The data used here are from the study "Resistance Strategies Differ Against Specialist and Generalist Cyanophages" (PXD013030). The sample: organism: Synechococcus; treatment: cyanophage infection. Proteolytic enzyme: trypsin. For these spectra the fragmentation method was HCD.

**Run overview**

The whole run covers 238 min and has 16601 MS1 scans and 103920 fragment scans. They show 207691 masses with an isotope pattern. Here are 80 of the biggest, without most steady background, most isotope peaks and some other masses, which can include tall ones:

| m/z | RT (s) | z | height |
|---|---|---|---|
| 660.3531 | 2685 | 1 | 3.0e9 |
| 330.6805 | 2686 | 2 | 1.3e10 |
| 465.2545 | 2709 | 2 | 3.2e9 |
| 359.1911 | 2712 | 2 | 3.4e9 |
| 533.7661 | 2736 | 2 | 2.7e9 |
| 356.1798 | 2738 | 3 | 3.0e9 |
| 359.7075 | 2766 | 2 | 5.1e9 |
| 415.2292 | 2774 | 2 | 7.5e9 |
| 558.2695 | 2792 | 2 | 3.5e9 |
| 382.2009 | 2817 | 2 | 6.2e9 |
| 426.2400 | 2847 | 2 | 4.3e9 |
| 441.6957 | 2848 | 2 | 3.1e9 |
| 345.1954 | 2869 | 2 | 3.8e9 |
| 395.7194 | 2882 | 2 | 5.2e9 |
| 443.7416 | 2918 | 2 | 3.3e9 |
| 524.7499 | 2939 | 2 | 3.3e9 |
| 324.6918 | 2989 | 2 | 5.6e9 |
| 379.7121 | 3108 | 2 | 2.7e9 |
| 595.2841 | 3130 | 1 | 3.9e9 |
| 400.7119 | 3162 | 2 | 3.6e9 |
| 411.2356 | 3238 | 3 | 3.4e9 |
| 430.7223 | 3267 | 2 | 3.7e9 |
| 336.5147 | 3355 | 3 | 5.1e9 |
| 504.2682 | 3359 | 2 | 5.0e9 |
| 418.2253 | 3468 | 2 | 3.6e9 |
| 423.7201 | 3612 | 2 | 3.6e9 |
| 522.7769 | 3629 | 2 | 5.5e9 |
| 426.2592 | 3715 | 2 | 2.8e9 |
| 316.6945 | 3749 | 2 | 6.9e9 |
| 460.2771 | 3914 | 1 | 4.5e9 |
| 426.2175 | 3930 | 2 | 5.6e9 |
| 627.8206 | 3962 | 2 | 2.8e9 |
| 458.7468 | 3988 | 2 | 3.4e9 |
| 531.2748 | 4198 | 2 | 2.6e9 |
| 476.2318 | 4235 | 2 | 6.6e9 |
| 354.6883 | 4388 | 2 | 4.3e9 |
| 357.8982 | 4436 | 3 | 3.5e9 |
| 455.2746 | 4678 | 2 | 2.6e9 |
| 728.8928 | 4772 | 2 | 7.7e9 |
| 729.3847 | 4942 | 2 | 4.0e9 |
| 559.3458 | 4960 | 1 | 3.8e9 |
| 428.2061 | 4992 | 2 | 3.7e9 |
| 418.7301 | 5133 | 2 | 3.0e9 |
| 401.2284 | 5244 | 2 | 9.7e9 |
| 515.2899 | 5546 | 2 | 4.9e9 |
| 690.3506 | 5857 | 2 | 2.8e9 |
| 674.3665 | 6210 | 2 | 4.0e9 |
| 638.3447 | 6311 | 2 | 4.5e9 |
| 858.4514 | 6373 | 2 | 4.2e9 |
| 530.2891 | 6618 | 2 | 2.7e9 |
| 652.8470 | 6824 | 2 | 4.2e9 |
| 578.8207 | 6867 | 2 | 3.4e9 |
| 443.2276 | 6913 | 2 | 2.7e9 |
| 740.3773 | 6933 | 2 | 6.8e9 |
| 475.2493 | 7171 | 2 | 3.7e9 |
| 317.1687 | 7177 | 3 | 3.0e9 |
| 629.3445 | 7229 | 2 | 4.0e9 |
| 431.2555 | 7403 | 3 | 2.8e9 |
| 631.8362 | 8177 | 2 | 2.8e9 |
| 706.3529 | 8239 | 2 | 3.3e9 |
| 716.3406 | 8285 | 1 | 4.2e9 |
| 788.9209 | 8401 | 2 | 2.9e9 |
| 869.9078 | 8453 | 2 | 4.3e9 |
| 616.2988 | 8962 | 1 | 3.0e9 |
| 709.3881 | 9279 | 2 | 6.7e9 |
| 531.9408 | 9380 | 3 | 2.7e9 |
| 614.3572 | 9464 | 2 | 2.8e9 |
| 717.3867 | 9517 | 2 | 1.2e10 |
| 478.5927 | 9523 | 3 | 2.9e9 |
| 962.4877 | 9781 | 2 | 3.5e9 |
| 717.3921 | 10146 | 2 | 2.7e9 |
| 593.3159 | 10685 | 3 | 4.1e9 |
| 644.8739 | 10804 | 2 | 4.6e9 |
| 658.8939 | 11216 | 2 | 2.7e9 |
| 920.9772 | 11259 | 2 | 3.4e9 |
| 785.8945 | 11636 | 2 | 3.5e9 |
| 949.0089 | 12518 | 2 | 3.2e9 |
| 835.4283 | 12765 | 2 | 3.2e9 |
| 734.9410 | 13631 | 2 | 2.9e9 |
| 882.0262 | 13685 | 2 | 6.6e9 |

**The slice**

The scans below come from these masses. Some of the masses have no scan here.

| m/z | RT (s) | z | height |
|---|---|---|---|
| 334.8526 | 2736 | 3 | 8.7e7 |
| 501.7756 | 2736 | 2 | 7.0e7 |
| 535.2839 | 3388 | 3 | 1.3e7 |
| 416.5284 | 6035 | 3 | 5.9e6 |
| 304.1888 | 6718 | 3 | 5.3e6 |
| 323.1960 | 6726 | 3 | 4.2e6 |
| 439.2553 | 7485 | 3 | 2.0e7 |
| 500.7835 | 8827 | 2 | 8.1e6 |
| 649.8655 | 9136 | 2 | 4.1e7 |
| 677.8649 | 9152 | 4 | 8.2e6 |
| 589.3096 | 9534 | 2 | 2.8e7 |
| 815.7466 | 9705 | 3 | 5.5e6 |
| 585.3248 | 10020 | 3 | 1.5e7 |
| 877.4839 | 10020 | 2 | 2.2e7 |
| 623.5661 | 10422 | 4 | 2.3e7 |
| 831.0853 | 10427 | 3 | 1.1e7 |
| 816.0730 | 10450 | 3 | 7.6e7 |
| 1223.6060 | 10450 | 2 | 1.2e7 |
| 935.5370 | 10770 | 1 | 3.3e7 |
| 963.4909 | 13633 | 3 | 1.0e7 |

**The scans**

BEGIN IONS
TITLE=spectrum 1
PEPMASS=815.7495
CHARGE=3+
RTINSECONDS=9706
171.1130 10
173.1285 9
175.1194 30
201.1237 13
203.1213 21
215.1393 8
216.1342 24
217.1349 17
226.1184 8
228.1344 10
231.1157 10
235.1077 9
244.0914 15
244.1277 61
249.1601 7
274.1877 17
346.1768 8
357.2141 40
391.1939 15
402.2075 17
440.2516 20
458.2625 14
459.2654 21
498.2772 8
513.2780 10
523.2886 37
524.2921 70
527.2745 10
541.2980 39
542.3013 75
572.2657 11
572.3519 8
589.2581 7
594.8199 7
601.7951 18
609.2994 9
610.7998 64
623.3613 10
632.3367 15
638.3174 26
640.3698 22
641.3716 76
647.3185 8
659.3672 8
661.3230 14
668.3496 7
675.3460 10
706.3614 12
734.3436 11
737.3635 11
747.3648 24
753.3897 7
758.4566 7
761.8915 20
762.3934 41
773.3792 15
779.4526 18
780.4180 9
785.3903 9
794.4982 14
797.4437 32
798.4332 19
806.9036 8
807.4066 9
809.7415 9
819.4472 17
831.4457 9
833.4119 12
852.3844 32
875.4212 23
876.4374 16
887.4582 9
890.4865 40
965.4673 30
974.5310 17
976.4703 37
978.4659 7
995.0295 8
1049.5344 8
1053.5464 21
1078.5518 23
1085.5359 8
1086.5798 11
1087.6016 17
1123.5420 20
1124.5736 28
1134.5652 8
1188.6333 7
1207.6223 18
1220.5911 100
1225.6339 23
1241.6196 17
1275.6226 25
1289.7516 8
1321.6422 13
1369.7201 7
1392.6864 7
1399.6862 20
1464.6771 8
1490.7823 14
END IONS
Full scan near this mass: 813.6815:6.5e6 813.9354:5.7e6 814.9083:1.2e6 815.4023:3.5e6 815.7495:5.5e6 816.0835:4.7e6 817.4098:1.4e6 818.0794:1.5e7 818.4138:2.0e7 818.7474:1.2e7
Proposed sequence: VQNGHGLIAYATPFTQDQLSER - 0.90
Identified fragments: 175.1194 y1, 228.1344 b2, 244.1277 y4-NH3++, 346.1768 internal TPF, 391.1939 y3, 527.2745 b10++, 589.2581 internal PFTQD, 601.7951 y10-H2O++, 610.7998 y10++, 632.3367 y5, 661.3230 y11++, 706.3614 b7, 747.3648 y6, 809.7415 prec-H2O+++, 819.4472 b8, 875.4212 y7, 890.4865 b9, 976.4703 y8, 1053.5464 b10, 1123.5420 y9, 1207.6223 b12-H2O, 1220.5911 y10, 1225.6339 b12, 1321.6422 y11, 1392.6864 y12

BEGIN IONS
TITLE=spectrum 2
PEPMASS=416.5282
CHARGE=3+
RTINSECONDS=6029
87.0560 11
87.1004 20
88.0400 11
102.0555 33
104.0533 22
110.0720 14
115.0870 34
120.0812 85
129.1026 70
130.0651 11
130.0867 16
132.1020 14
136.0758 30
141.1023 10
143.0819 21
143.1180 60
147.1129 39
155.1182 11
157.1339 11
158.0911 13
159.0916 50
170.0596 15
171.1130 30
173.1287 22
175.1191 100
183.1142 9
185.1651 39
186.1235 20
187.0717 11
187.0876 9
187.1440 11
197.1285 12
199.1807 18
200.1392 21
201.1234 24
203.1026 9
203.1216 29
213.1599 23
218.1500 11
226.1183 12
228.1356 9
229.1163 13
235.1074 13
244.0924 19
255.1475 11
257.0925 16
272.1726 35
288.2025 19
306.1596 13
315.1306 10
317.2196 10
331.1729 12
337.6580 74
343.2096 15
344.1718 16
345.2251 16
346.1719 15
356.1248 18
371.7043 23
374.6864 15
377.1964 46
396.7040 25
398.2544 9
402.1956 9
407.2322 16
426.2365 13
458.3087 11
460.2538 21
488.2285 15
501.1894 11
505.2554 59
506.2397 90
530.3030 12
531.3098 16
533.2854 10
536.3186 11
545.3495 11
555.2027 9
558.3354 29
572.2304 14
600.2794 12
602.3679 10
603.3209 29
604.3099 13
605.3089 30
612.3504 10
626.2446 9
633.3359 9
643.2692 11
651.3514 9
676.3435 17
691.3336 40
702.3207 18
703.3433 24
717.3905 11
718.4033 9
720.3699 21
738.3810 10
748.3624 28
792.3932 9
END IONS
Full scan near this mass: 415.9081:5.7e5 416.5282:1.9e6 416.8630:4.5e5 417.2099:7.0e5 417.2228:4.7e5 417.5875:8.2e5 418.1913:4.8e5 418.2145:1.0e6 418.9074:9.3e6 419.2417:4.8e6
Proposed sequence: NEADAAAVEAMR - 0.99
Identified fragments: 87.0560 a1, 88.0400 imm D, 102.0555 imm E, 104.0533 imm M, 158.0911 y1-NH3, 175.1191 y1, 244.0924 b2, 306.1596 y2, 315.1306 b3, 377.1964 y3, 488.2285 y4-H2O, 501.1894 b5, 506.2397 y4, 555.2027 b6-NH3, 572.2304 b6, 605.3089 y5, 626.2446 b7-NH3, 643.2692 b7, 676.3435 y6

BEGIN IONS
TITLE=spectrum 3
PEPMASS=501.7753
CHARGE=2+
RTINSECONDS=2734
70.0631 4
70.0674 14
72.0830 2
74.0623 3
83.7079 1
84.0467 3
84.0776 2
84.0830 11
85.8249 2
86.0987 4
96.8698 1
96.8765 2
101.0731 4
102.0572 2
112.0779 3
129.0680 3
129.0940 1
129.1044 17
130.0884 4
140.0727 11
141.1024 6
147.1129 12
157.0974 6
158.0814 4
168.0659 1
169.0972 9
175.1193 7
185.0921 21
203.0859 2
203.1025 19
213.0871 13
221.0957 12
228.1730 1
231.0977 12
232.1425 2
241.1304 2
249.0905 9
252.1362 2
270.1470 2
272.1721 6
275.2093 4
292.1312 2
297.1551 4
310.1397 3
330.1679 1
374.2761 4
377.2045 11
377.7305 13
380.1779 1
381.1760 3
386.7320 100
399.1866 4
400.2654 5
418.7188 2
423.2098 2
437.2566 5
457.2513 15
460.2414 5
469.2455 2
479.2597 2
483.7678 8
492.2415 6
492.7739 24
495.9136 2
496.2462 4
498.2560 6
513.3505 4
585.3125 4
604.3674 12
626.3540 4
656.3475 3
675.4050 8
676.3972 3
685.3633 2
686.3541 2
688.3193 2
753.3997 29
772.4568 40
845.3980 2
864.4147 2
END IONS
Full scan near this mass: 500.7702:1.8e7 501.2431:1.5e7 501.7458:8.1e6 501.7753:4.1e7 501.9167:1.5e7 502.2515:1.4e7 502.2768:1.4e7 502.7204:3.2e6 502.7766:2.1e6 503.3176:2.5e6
Proposed sequence: ETPATEVKK - 0.99
Identified fragments: 130.0884 y1-NH3, 141.1024 internal PA-CO, 147.1129 y1, 169.0972 internal PA, 203.1025 a2, 213.0871 b2-H2O, 228.1730 internal VK, 231.0977 b2, 252.1362 internal TPA-H2O, 270.1470 internal TPA, 275.2093 y2, 310.1397 b3-H2O, 330.1679 internal TEV, 374.2761 y3, 377.7305 y7-H2O++, 381.1760 b4-H2O, 386.7320 y7++, 399.1866 b4, 437.2566 y8++, 492.7739 prec-H2O++, 498.2560 internal PATEV, 604.3674 y5, 626.3540 internal PATEVK, 675.4050 y6, 772.4568 y7

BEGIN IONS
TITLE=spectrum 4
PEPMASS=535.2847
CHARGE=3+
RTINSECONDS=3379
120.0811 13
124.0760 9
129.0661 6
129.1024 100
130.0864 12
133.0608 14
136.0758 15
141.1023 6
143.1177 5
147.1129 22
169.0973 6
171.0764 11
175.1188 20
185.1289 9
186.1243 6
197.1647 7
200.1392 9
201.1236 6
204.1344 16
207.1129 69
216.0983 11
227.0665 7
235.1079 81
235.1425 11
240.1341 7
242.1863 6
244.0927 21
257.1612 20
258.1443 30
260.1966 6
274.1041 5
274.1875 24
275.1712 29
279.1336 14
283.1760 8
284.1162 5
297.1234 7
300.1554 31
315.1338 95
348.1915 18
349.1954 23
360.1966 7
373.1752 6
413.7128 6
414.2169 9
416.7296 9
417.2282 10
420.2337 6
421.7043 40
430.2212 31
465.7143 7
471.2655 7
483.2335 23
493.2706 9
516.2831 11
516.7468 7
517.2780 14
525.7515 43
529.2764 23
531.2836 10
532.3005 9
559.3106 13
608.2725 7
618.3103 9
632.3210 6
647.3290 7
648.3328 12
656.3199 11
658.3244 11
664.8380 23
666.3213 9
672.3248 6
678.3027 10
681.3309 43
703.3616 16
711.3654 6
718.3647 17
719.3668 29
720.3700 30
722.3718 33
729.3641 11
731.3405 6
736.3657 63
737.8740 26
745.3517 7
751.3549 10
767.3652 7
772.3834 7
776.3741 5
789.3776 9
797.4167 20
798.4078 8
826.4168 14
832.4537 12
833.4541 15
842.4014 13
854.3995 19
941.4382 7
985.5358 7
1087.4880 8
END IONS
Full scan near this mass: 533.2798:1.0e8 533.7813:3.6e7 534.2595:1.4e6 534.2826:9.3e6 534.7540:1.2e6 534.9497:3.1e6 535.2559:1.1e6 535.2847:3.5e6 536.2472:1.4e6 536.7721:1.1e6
Proposed sequence: KLSSDSPGKAELDQK selected as M+1 - 0.99
Identified fragments: 129.1024 y1-H2O, 130.0864 y1-NH3, 147.1129 y1, 242.1863 b2, 257.1612 y2-H2O, 258.1443 y2-NH3, 275.1712 y2, 373.1752 y3-NH3, 493.2706 y9++, 529.2764 prec-NH3+++, 618.3103 b6, 632.3210 y5, 656.3199 b13-NH3++, 664.8380 b13++, 672.3248 y13-H2O++, 681.3309 y13++, 703.3616 y6, 729.3641 y14-NH3++, 737.8740 y14++, 772.3834 b8, 985.5358 y9

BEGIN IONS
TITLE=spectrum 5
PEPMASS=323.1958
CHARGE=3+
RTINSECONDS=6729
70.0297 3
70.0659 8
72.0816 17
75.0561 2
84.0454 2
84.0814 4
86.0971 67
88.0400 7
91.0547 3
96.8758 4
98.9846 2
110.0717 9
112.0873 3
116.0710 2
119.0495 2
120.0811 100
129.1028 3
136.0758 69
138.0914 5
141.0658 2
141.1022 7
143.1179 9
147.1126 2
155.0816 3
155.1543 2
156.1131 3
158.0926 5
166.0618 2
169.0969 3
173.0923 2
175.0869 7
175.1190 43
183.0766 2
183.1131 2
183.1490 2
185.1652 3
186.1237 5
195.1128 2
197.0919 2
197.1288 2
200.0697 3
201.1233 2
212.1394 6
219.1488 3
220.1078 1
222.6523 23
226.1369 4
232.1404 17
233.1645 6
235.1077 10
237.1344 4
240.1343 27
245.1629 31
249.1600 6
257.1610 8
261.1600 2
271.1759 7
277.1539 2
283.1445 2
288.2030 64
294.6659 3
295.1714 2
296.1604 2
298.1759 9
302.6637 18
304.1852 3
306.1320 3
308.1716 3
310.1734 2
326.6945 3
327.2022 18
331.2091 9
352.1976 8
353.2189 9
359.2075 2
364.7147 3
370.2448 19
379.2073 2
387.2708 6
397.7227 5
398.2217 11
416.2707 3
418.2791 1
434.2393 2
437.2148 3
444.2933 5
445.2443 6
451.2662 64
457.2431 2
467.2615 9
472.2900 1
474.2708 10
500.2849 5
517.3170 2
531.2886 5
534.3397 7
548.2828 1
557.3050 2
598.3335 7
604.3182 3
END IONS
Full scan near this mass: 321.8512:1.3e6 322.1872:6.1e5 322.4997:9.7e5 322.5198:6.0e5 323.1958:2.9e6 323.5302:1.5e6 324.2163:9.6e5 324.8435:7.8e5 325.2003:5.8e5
Proposed sequence: [Carbamidomethyl]-AKLFYLR - 0.55; else AK[Carbamidomethyl]LFYLR - 0.15
The fragments leave the site open.
Identified fragments (best match): 84.0814 imm K-NH3, 86.0971 imm L/I, 112.0873 imm R-NH3, 120.0811 b2-H2O++, 136.0758 imm Y, 158.0926 y1-NH3, 175.1190 y1, 226.1369 y3++, 233.1645 internal LF-CO, 240.1343 b2-NH3, 249.1600 internal YL-CO, 257.1610 b2, 261.1600 internal LF, 271.1759 y2-NH3, 277.1539 internal YL, 288.2030 y2, 353.2189 b3-NH3, 370.2448 b3, 434.2393 y3-NH3, 451.2662 y3, 500.2849 b4-NH3, 517.3170 b4, 598.3335 y4

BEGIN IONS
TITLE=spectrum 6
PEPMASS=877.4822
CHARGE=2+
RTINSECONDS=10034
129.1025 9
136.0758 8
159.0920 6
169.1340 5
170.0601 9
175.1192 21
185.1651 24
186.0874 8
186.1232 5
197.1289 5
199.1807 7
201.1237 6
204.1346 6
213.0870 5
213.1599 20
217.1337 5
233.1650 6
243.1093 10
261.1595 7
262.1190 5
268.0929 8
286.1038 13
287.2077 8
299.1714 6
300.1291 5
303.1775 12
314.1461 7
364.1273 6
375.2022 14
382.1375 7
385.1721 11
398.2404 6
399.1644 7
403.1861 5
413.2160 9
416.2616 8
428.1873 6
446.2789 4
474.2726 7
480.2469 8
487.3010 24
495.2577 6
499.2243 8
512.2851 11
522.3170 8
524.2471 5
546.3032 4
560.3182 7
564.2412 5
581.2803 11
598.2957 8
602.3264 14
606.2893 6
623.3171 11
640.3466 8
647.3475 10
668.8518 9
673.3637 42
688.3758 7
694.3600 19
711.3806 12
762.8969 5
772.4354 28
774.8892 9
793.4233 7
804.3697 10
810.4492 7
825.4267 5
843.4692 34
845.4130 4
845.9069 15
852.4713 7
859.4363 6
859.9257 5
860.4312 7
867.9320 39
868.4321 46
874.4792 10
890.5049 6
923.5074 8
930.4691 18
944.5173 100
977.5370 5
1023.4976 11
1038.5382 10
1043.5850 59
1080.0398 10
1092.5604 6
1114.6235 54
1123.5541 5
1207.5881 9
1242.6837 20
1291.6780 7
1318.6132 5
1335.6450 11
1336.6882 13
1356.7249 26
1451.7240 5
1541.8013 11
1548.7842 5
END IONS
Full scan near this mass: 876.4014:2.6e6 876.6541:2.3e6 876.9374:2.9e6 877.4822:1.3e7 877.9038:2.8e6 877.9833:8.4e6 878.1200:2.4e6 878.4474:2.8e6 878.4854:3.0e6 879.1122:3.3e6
Proposed sequence: VIGQNQAVTAVADAIQR - 0.99
Identified fragments: 175.1192 y1, 185.1651 a2, 186.0874 internal GQ, 201.1237 internal VT, 213.1599 b2, 243.1093 internal QN, 299.1714 internal IGQ, 300.1291 internal GQN, 303.1775 y2, 314.1461 internal NQA, 398.2404 b4, 413.2160 internal IGQN, 416.2616 y3, 428.1873 internal GQNQ, 487.3010 y4, 495.2577 b5-NH3, 512.2851 b5, 602.3264 y5, 623.3171 b6-NH3, 640.3466 b6, 673.3637 y6, 711.3806 b7, 762.8969 y15-NH3++, 772.4354 y7, 793.4233 b8-NH3, 810.4492 b8, 843.4692 y8, 944.5173 y9, 1043.5850 y10, 1114.6235 y11, 1242.6837 y12, 1356.7249 y13, 1541.8013 y15

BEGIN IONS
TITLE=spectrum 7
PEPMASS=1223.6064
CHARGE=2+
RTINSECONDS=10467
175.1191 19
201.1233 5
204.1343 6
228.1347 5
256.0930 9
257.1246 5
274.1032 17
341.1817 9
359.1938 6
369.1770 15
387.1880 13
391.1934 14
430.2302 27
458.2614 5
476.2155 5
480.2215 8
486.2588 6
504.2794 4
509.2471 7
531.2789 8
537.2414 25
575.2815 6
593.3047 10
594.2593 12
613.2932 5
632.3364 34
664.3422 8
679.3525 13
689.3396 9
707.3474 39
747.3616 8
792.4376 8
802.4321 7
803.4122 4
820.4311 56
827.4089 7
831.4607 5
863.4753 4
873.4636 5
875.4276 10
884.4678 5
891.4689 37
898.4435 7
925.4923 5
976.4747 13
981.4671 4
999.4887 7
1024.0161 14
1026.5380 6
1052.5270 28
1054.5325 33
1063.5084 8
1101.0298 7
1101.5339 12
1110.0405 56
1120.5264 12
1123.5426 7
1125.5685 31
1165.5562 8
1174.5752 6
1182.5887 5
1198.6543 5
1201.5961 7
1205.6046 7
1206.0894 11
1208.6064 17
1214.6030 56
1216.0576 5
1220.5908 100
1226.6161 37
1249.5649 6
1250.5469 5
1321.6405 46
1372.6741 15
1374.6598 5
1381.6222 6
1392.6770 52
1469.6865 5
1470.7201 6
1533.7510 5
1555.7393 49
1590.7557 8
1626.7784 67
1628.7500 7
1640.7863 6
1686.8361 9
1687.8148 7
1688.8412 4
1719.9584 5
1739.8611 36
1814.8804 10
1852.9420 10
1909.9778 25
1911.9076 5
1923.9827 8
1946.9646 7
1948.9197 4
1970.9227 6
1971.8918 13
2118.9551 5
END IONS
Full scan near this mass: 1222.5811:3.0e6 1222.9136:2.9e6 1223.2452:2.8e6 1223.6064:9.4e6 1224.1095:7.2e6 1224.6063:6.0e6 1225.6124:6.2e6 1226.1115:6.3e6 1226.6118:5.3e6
Relative to scan 1, this peptide measures about 0.97 Da heavier. The peaks in common include that scan's y5, y6, y7, y8, y9, y10, y11 and y12. Moved by the same mass: scan 1's b7 to 707.3474, b8 to 820.4311, b9 to 891.4689, b10 to 1054.5325, b12 to 1226.6161.
Proposed sequence: VQN[Deamidated]GHGLIAYATPFTQDQLSER - 0.99
Identified fragments: 175.1191 y1, 201.1233 internal LS, 228.1347 b2, 391.1934 y3, 504.2794 y4, 509.2471 a5, 537.2414 b5, 594.2593 b6, 632.3364 y5, 679.3525 a7, 689.3396 b7-H2O, 707.3474 b7, 747.3616 y6, 792.4376 a8, 803.4122 b8-NH3, 820.4311 b8, 863.4753 a9, 873.4636 b9-H2O, 875.4276 y7, 891.4689 b9, 976.4747 y8, 1024.0161 y18++, 1026.5380 a10, 1052.5270 y19++, 1054.5325 b10, 1063.5084 b20-NH3++, 1101.0298 y20-H2O++, 1101.5339 y20-NH3++, 1110.0405 y20++, 1123.5426 y9, 1125.5685 b11, 1165.5562 y21-NH3++, 1208.6064 b12-H2O, 1214.6030 prec-H2O++, 1220.5908 y10, 1226.6161 b12, 1321.6405 y11, 1374.6598 y12-H2O, 1392.6770 y12, 1555.7393 y13, 1626.7784 y14, 1739.8611 y15, 1814.8804 b17, 1852.9420 y16, 1909.9778 y17

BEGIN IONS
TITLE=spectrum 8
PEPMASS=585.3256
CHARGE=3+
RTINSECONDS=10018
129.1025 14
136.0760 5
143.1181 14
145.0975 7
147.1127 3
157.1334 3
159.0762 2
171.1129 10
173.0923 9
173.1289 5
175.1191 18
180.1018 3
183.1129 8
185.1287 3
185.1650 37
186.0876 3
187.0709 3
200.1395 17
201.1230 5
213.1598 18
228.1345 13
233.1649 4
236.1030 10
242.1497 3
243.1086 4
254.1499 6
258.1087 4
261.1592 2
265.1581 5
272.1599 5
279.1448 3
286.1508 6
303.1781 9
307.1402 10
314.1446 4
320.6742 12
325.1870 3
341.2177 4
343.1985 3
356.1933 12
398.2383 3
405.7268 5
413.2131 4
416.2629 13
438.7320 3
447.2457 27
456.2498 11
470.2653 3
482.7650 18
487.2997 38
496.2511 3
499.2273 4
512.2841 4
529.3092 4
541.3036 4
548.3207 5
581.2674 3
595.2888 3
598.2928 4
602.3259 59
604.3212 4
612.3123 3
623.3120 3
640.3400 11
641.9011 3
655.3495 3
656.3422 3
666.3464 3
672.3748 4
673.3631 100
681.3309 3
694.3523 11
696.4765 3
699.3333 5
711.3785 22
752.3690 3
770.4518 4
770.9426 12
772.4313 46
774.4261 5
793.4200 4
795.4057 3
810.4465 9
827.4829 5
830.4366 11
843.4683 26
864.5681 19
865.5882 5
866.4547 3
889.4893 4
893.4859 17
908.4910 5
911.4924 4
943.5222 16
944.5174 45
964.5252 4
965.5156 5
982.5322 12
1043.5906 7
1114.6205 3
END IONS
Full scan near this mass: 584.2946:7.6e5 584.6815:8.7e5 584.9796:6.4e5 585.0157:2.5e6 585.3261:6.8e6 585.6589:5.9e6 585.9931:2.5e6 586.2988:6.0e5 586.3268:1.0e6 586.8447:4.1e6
The same neutral mass as scan 6, at another charge and at about the same time. The peaks in common include scan 6's y4, y5, y6, y7, y8, y9, y10 and y11.
Proposed sequence: VIGQNQAVTAVADAIQR - 0.99
Identified fragments: 143.1181 internal IG-CO, 145.0975 internal TA-CO, 157.1334 internal AI-CO, 159.0762 internal AD-CO, 171.1129 internal IG, 173.0923 internal TA, 173.1289 internal VT-CO, 175.1191 y1, 183.1129 internal VT-H2O, 185.1287 internal AI, 185.1650 a2, 186.0876 internal GQ, 187.0709 internal AD, 201.1230 internal VT, 213.1598 b2, 242.1497 internal IQ, 243.1086 internal QN, 254.1499 internal AVT-H2O, 258.1087 internal ADA, 272.1599 internal AVT, 286.1508 y2-NH3, 303.1781 y2, 314.1446 internal NQA, 343.1985 internal AVTA, 398.2383 b4, 413.2131 internal IGQN, 416.2629 y3, 487.2997 y4, 512.2841 b5, 602.3259 y5, 623.3120 b6-NH3, 640.3400 b6, 655.3495 y6-H2O, 656.3422 y6-NH3, 673.3631 y6, 694.3523 b7-NH3, 711.3785 b7, 772.4313 y7, 793.4200 b8-NH3, 810.4465 b8, 843.4683 y8, 893.4859 b9-H2O, 911.4924 b9, 944.5174 y9, 964.5252 b10-H2O, 982.5322 b10, 1043.5906 y10, 1114.6205 y11

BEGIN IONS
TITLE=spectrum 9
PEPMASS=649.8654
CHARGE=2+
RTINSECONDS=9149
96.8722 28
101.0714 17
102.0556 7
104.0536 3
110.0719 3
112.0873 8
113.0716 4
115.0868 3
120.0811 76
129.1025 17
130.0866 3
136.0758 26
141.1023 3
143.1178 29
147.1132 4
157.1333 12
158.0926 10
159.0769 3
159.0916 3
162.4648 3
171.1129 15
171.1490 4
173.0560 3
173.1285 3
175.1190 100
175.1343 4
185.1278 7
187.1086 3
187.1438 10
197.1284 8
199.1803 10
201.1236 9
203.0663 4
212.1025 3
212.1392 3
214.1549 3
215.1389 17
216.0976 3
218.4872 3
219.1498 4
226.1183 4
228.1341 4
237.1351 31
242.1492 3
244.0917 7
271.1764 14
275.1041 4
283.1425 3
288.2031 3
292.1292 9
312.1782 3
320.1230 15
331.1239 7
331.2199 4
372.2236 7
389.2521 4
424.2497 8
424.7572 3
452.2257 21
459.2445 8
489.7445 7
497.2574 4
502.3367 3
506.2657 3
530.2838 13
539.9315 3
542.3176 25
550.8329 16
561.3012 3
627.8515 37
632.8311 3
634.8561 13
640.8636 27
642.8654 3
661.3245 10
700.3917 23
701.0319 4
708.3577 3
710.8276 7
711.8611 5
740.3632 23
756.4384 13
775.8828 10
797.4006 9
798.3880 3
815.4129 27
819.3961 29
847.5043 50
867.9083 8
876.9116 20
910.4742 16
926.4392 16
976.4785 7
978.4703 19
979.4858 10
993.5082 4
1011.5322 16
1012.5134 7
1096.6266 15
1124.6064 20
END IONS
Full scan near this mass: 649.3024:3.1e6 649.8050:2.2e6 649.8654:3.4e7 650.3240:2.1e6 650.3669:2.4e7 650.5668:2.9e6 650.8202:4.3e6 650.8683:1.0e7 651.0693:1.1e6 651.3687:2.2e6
Proposed sequence: [Gln->pyro-Glu]-QSPRPTFLTLR - 0.99
Identified fragments: 101.0714 imm Q, 112.0873 imm R-NH3, 120.0811 imm F, 158.0926 y1-NH3, 175.1190 y1, 271.1764 y2-NH3, 288.2031 y2, 372.2236 y3-NH3, 389.2521 y3, 424.2497 y7++, 452.2257 b4, 497.2574 b9-H2O++, 502.3367 y4, 506.2657 b9++, 542.3176 y9-NH3++, 550.8329 y9++, 640.8636 prec-H2O++, 797.4006 b7, 847.5043 y7, 910.4742 b8, 993.5082 b9-H2O, 1011.5322 b9, 1124.6064 b10

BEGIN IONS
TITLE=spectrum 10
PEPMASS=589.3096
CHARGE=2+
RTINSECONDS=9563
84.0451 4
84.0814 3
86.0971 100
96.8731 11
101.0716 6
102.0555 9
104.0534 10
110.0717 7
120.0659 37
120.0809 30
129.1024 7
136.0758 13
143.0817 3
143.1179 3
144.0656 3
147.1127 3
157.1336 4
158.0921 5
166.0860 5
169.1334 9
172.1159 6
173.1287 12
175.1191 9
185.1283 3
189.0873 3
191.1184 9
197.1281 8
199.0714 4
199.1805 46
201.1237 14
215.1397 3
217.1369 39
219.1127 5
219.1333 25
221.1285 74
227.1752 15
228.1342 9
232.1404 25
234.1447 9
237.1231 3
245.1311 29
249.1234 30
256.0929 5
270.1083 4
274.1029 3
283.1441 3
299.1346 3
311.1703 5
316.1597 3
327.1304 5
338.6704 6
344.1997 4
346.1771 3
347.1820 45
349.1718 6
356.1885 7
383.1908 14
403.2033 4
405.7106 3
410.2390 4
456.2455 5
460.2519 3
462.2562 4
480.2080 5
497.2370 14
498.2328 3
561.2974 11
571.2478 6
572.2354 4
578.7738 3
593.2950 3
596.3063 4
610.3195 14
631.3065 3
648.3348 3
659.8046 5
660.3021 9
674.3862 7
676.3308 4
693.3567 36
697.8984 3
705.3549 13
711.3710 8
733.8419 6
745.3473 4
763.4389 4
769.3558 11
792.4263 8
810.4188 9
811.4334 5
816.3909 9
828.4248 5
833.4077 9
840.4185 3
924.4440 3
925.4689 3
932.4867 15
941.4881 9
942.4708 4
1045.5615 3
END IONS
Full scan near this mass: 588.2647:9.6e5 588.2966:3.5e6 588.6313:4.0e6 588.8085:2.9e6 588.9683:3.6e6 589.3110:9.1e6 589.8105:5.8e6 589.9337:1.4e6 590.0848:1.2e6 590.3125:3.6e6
Proposed sequence: MLVQGWLDSK selected as M+1 - 0.99
Identified fragments: 84.0451 imm Q-NH3, 84.0814 imm K-NH3, 86.0971 imm L/I, 101.0716 imm Q, 104.0534 imm M, 129.1024 y1-H2O, 147.1127 y1, 217.1369 a2, 234.1447 y2, 245.1311 b2, 316.1597 y5-NH3++, 344.1997 b3, 349.1718 y3, 462.2562 y4, 631.3065 y5-NH3, 648.3348 y5, 705.3549 y6, 816.3909 y7-NH3, 833.4077 y7, 932.4867 y8, 1045.5615 y9

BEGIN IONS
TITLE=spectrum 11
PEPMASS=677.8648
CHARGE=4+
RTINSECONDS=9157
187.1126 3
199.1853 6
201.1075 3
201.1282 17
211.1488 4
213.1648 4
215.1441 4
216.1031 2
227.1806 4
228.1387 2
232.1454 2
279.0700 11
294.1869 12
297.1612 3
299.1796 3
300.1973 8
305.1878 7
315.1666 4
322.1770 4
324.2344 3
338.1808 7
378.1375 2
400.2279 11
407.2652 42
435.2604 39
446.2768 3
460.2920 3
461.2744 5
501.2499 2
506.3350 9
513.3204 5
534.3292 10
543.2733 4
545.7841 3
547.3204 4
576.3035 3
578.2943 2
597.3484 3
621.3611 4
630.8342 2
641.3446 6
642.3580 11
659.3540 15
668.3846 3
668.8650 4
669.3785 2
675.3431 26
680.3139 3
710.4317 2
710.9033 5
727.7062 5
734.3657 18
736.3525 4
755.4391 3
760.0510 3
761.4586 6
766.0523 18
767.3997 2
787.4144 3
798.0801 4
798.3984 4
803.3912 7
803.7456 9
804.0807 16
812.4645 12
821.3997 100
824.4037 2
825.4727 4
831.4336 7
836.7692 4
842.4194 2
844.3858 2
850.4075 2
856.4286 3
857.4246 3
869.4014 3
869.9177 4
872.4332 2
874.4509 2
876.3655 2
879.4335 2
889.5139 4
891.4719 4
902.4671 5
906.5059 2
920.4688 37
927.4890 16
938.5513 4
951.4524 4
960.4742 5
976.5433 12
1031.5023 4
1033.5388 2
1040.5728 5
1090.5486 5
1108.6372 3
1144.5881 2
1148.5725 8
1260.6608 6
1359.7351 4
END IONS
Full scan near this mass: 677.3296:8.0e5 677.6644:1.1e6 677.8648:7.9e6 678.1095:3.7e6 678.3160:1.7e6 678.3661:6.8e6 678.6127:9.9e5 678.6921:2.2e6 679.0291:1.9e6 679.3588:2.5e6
Proposed sequence: TVVLNGGDGLHSHPSQGLLDLHTLAR selected as M+1 - 0.50; else TVVLN[Deamidated]GGDGLHSHPSQGLLDLHTLAR - 0.40
The extra dalton could be deamidation or an isotope peak.
Identified fragments (best match): 201.1282 b2, 299.1796 y5++, 300.1973 b3, 460.2920 y4, 597.3484 y5, 710.4317 y6, 710.9033 y13++, 727.7062 y21+++, 825.4727 y7, 891.4719 y16++, 938.5513 y8, 976.5433 y18++, 1108.6372 y10

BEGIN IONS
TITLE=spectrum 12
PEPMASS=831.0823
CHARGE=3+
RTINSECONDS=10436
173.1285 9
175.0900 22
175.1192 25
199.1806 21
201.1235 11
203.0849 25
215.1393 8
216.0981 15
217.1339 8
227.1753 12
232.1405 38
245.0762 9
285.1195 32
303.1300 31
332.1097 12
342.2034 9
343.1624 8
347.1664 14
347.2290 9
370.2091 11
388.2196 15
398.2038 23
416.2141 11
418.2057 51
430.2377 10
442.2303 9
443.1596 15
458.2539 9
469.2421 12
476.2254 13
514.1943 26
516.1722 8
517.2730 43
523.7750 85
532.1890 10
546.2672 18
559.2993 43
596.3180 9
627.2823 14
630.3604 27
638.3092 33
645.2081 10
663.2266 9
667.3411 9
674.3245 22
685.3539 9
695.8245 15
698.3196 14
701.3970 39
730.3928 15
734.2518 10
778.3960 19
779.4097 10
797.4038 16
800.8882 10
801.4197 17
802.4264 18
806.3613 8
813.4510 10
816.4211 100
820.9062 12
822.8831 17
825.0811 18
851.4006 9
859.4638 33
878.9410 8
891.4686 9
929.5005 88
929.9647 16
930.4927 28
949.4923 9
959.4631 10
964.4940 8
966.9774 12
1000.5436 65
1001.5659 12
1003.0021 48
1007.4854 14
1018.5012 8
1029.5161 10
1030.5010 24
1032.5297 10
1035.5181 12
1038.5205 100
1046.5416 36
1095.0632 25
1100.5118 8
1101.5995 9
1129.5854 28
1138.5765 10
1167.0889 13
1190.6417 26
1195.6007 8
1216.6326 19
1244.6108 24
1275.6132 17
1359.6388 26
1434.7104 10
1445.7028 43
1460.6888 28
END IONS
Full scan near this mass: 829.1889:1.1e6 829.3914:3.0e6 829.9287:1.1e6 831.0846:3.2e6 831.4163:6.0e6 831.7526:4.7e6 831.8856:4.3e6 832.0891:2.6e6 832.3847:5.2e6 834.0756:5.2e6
Proposed sequence: TGGSIAFTRPLN[Deamidated]GGDPFKDTPWR - 0.99
Identified fragments: 175.1192 y1, 216.0981 b3, 285.1195 b4-H2O, 303.1300 b4, 343.1624 internal LN[Deamidated]GG, 388.2196 a5, 398.2038 b5-H2O, 416.2141 b5, 442.2303 internal KDTP, 458.2539 y3, 469.2421 b6-H2O, 523.7750 y8++, 559.2993 y4, 638.3092 y11++, 674.3245 y5, 695.8245 y12++, 778.3960 y21+++, 797.4038 y22+++, 800.8882 y14++, 802.4264 y6, 825.0811 prec-H2O+++, 878.9410 y15++, 891.4686 b9, 949.4923 y7, 966.9774 b19++, 1003.0021 y17++, 1029.5161 y8-NH3, 1038.5205 y18++, 1046.5416 y8, 1095.0632 y19++, 1101.5995 b11, 1138.5765 y20++, 1167.0889 y21++, 1195.6007 y22++, 1216.6326 b12, 1275.6132 y11, 1445.7028 b15

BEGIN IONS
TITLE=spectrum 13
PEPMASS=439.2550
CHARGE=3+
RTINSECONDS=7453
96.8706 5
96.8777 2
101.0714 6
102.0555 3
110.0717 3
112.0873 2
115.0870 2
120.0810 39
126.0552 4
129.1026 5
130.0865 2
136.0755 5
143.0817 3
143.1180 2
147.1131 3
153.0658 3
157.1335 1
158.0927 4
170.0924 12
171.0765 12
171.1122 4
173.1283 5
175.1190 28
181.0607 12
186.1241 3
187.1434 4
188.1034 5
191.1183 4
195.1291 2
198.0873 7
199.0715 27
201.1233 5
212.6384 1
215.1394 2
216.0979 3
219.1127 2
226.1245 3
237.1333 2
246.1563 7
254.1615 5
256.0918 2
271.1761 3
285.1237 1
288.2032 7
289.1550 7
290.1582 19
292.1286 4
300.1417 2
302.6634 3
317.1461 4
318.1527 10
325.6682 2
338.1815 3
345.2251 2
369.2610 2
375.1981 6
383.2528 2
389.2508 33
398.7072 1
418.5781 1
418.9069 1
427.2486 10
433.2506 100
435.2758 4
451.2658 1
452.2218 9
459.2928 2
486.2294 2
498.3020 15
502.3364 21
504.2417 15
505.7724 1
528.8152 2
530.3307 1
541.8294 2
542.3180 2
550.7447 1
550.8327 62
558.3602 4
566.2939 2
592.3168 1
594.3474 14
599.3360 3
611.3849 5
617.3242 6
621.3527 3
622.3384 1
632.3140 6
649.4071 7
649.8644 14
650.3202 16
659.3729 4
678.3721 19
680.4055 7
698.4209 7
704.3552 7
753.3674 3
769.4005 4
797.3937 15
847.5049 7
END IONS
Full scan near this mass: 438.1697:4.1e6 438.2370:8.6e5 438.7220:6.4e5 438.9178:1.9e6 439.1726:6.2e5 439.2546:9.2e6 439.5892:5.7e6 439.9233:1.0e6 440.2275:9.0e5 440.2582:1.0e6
Against scan 9, this peptide measures about 17.03 Da heavier. The peaks in common include scan 9's y1, y2, y3, y4, y7 and y9++.
Proposed sequence: QSPRPTFLTLR - 0.99
Identified fragments: 101.0714 a1, 112.0873 imm R-NH3, 120.0810 imm F, 158.0927 y1-NH3, 175.1190 y1, 186.1241 y3-H2O++, 187.1434 internal LT-CO, 188.1034 a2, 195.1291 y3++, 198.0873 b2-H2O, 199.0715 b2-NH3, 215.1394 internal LT, 216.0979 b2, 226.1245 b4-H2O++, 254.1615 internal PR, 271.1761 y2-NH3, 288.2032 y2, 325.6682 b6-NH3++, 389.2508 y3, 398.7072 b7-H2O++, 433.2506 prec-H2O+++, 452.2218 b4-NH3, 502.3364 y4, 505.7724 b9-H2O++, 541.8294 y9-H2O++, 542.3180 y9-NH3++, 550.8327 y9++, 594.3474 y10++, 649.4071 y5, 650.3202 b6-NH3, 797.3937 b7-NH3, 847.5049 y7
Apparently also in the isolation window: RVLELSLEEAR [z=3] - 246.1563 y2, 369.2610 b3, 375.1981 y3, 498.3020 b4, 504.2417 y4, 611.3849 b5, 617.3242 y5, 698.4209 b6, 704.3552 y6

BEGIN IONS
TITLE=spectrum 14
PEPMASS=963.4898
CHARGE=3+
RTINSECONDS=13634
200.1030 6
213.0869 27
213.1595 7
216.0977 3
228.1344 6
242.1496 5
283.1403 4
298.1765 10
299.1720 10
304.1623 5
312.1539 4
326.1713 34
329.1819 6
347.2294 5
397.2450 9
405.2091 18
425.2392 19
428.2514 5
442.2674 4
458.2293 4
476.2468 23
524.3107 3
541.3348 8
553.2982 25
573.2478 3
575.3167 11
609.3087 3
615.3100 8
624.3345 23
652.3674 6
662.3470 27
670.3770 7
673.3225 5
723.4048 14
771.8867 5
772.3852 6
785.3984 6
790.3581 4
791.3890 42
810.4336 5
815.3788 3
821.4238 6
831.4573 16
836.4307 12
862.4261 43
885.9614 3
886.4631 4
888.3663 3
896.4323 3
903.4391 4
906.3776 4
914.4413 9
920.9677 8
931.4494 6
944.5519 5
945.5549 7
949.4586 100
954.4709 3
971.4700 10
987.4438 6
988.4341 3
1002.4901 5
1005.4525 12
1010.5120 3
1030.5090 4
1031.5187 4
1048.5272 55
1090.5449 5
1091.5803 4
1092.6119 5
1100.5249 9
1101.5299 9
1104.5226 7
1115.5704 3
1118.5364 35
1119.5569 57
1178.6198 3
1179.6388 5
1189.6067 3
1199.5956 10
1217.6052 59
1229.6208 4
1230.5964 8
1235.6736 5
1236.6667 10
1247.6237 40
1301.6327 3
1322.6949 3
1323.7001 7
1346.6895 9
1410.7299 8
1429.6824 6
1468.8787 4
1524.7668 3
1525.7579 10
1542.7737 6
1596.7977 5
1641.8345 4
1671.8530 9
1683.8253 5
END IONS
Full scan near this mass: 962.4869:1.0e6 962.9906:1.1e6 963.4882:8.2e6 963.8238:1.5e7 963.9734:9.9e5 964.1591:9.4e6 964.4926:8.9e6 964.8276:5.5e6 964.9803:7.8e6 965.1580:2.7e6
Proposed sequence: IVSQLEDEGFVPDLVQAVSAESVATER - 0.99
Identified fragments: 200.1030 internal QA, 213.0869 internal PD, 213.1595 b2, 216.0977 internal SQ, 228.1344 internal VQ, 242.1496 internal QL, 299.1720 internal VQA, 304.1623 y2, 312.1539 internal VPD, 326.1713 internal PDL, 329.1819 internal SQL, 405.2091 y3, 425.2392 internal VPDL, 428.2514 b4, 476.2468 y4, 524.3107 b5-NH3, 541.3348 b5, 553.2982 internal PDLVQ, 575.3167 y5, 615.3100 y12-H2O++, 624.3345 internal PDLVQA, 652.3674 b6-H2O, 662.3470 y6, 670.3770 b6, 785.3984 b7, 791.3890 y7, 836.4307 y16++, 862.4261 y8, 885.9614 y17++, 886.4631 y17++ M+1, 896.4323 b8-H2O, 914.4413 b8, 931.4494 y9-H2O, 949.4586 y9, 971.4700 b9, 1030.5090 y10-H2O, 1031.5187 y10-H2O M+1, 1048.5272 y10, 1090.5449 a10, 1100.5249 b10-H2O, 1101.5299 b10-H2O M+1, 1118.5364 b10, 1119.5569 y11, 1189.6067 a11, 1199.5956 b11-H2O, 1217.6052 b11, 1229.6208 y12-H2O, 1230.5964 y12-NH3, 1247.6237 y12, 1346.6895 y13, 1429.6824 b13, 1524.7668 b14-H2O, 1542.7737 b14, 1641.8345 b15, 1671.8530 y16

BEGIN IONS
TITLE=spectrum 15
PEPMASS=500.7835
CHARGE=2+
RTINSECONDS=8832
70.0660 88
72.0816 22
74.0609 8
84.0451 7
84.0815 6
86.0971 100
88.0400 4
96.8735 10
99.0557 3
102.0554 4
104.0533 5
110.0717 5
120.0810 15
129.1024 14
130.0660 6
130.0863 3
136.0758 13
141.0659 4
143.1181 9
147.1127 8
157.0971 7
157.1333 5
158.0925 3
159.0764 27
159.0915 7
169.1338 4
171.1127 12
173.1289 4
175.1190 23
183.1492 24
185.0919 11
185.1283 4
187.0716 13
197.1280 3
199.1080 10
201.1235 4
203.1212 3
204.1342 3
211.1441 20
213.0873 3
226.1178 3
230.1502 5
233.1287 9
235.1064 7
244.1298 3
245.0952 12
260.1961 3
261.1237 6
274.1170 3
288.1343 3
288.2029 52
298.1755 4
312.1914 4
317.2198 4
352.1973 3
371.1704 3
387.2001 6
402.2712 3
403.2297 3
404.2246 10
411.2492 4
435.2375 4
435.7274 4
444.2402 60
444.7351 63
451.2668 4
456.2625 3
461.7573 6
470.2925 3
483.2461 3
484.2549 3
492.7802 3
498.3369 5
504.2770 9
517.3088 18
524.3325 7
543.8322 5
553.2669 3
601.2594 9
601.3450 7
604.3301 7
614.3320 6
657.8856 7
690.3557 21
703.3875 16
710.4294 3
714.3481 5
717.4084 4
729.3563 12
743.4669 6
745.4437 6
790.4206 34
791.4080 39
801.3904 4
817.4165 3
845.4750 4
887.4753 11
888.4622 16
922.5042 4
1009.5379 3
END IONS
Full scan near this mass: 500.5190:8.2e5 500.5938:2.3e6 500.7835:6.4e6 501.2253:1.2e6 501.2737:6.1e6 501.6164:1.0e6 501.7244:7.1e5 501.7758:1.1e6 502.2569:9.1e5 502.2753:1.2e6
Proposed sequence: LPSWLTQR - 0.99
Identified fragments: 70.0660 imm P, 74.0609 imm T, 84.0451 imm Q-NH3, 86.0971 imm L/I, 158.0925 y1-NH3, 159.0915 imm W, 175.1190 y1, 183.1492 a2, 211.1441 b2, 298.1755 b3, 352.1973 y5++, 371.1704 internal PSW, 387.2001 y3-NH3, 404.2246 y3, 435.2375 y7-H2O++, 435.7274 y7-NH3++, 444.2402 y7++, 456.2625 a4, 484.2549 b4, 517.3088 y4, 703.3875 y5, 790.4206 y6, 887.4753 y7
Apparently also in the isolation window: DALDKLQLSDAALK [z=3] - 147.1127 y1, 187.0716 b2, 260.1961 y2, 402.2712 y4, 604.3301 y6, 717.4084 y7, 845.4750 y8

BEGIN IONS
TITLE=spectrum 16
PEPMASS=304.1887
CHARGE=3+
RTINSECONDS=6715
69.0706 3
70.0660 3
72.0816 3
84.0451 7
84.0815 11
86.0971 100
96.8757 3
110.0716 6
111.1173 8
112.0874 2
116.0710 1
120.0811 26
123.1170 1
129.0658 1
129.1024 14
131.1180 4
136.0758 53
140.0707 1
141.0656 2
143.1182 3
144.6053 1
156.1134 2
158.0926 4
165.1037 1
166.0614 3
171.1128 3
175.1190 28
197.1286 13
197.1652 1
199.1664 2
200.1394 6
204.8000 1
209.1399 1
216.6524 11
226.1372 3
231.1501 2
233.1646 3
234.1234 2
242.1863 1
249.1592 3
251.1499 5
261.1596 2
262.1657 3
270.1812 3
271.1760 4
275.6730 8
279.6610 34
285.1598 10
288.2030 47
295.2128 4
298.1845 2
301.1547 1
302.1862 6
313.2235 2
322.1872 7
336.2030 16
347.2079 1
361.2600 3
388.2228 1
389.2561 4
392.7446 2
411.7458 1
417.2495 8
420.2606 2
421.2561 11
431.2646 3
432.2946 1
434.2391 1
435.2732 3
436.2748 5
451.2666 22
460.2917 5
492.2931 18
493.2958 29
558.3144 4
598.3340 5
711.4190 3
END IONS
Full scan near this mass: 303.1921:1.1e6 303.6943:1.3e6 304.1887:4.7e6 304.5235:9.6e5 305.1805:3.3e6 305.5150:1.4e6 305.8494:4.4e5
Proposed sequence: AKLFYLR - 0.99
Identified fragments: 84.0815 imm K-NH3, 86.0971 imm L/I, 112.0874 imm R-NH3, 120.0811 imm F, 136.0758 imm Y, 144.6053 y2++, 158.0926 y1-NH3, 175.1190 y1, 200.1394 b2, 226.1372 y3++, 233.1646 internal LF-CO, 242.1863 internal KL, 261.1596 internal LF, 271.1760 y2-NH3, 288.2030 y2, 295.2128 b3-H2O, 298.1845 prec-H2O+++, 313.2235 b3, 389.2561 internal KLF, 411.7458 y6-NH3++, 420.2606 y6++, 432.2946 a4, 434.2391 y3-NH3, 451.2666 y3, 460.2917 b4, 598.3340 y4, 711.4190 y5

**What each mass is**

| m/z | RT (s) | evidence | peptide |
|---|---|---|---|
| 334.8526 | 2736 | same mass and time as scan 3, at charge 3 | ETPATEVKK |
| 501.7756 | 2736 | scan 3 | ETPATEVKK |
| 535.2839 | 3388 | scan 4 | KLSSDSPGKAELDQK selected as M+1 |
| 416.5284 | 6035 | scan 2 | NEADAAAVEAMR |
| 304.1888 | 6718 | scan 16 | AKLFYLR |
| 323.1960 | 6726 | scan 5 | [Carbamidomethyl]-AKLFYLR (uncertain) |
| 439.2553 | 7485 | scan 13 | QSPRPTFLTLR |
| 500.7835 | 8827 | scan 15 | LPSWLTQR |
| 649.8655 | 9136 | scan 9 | [Gln->pyro-Glu]-QSPRPTFLTLR |
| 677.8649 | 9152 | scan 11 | TVVLNGGDGLHSHPSQGLLDLHTLAR selected as M+1 (uncertain) |
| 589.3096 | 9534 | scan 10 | MLVQGWLDSK selected as M+1 |
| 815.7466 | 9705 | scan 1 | VQNGHGLIAYATPFTQDQLSER |
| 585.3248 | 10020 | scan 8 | VIGQNQAVTAVADAIQR |
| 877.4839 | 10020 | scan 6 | VIGQNQAVTAVADAIQR |
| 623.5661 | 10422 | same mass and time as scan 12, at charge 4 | TGGSIAFTRPLN[Deamidated]GGDPFKDTPWR |
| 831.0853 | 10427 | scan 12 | TGGSIAFTRPLN[Deamidated]GGDPFKDTPWR |
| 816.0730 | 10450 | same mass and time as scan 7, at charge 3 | VQN[Deamidated]GHGLIAYATPFTQDQLSER |
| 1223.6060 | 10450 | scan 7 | VQN[Deamidated]GHGLIAYATPFTQDQLSER |
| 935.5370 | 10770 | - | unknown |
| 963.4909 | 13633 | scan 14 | IVSQLEDEGFVPDLVQAVSAESVATER |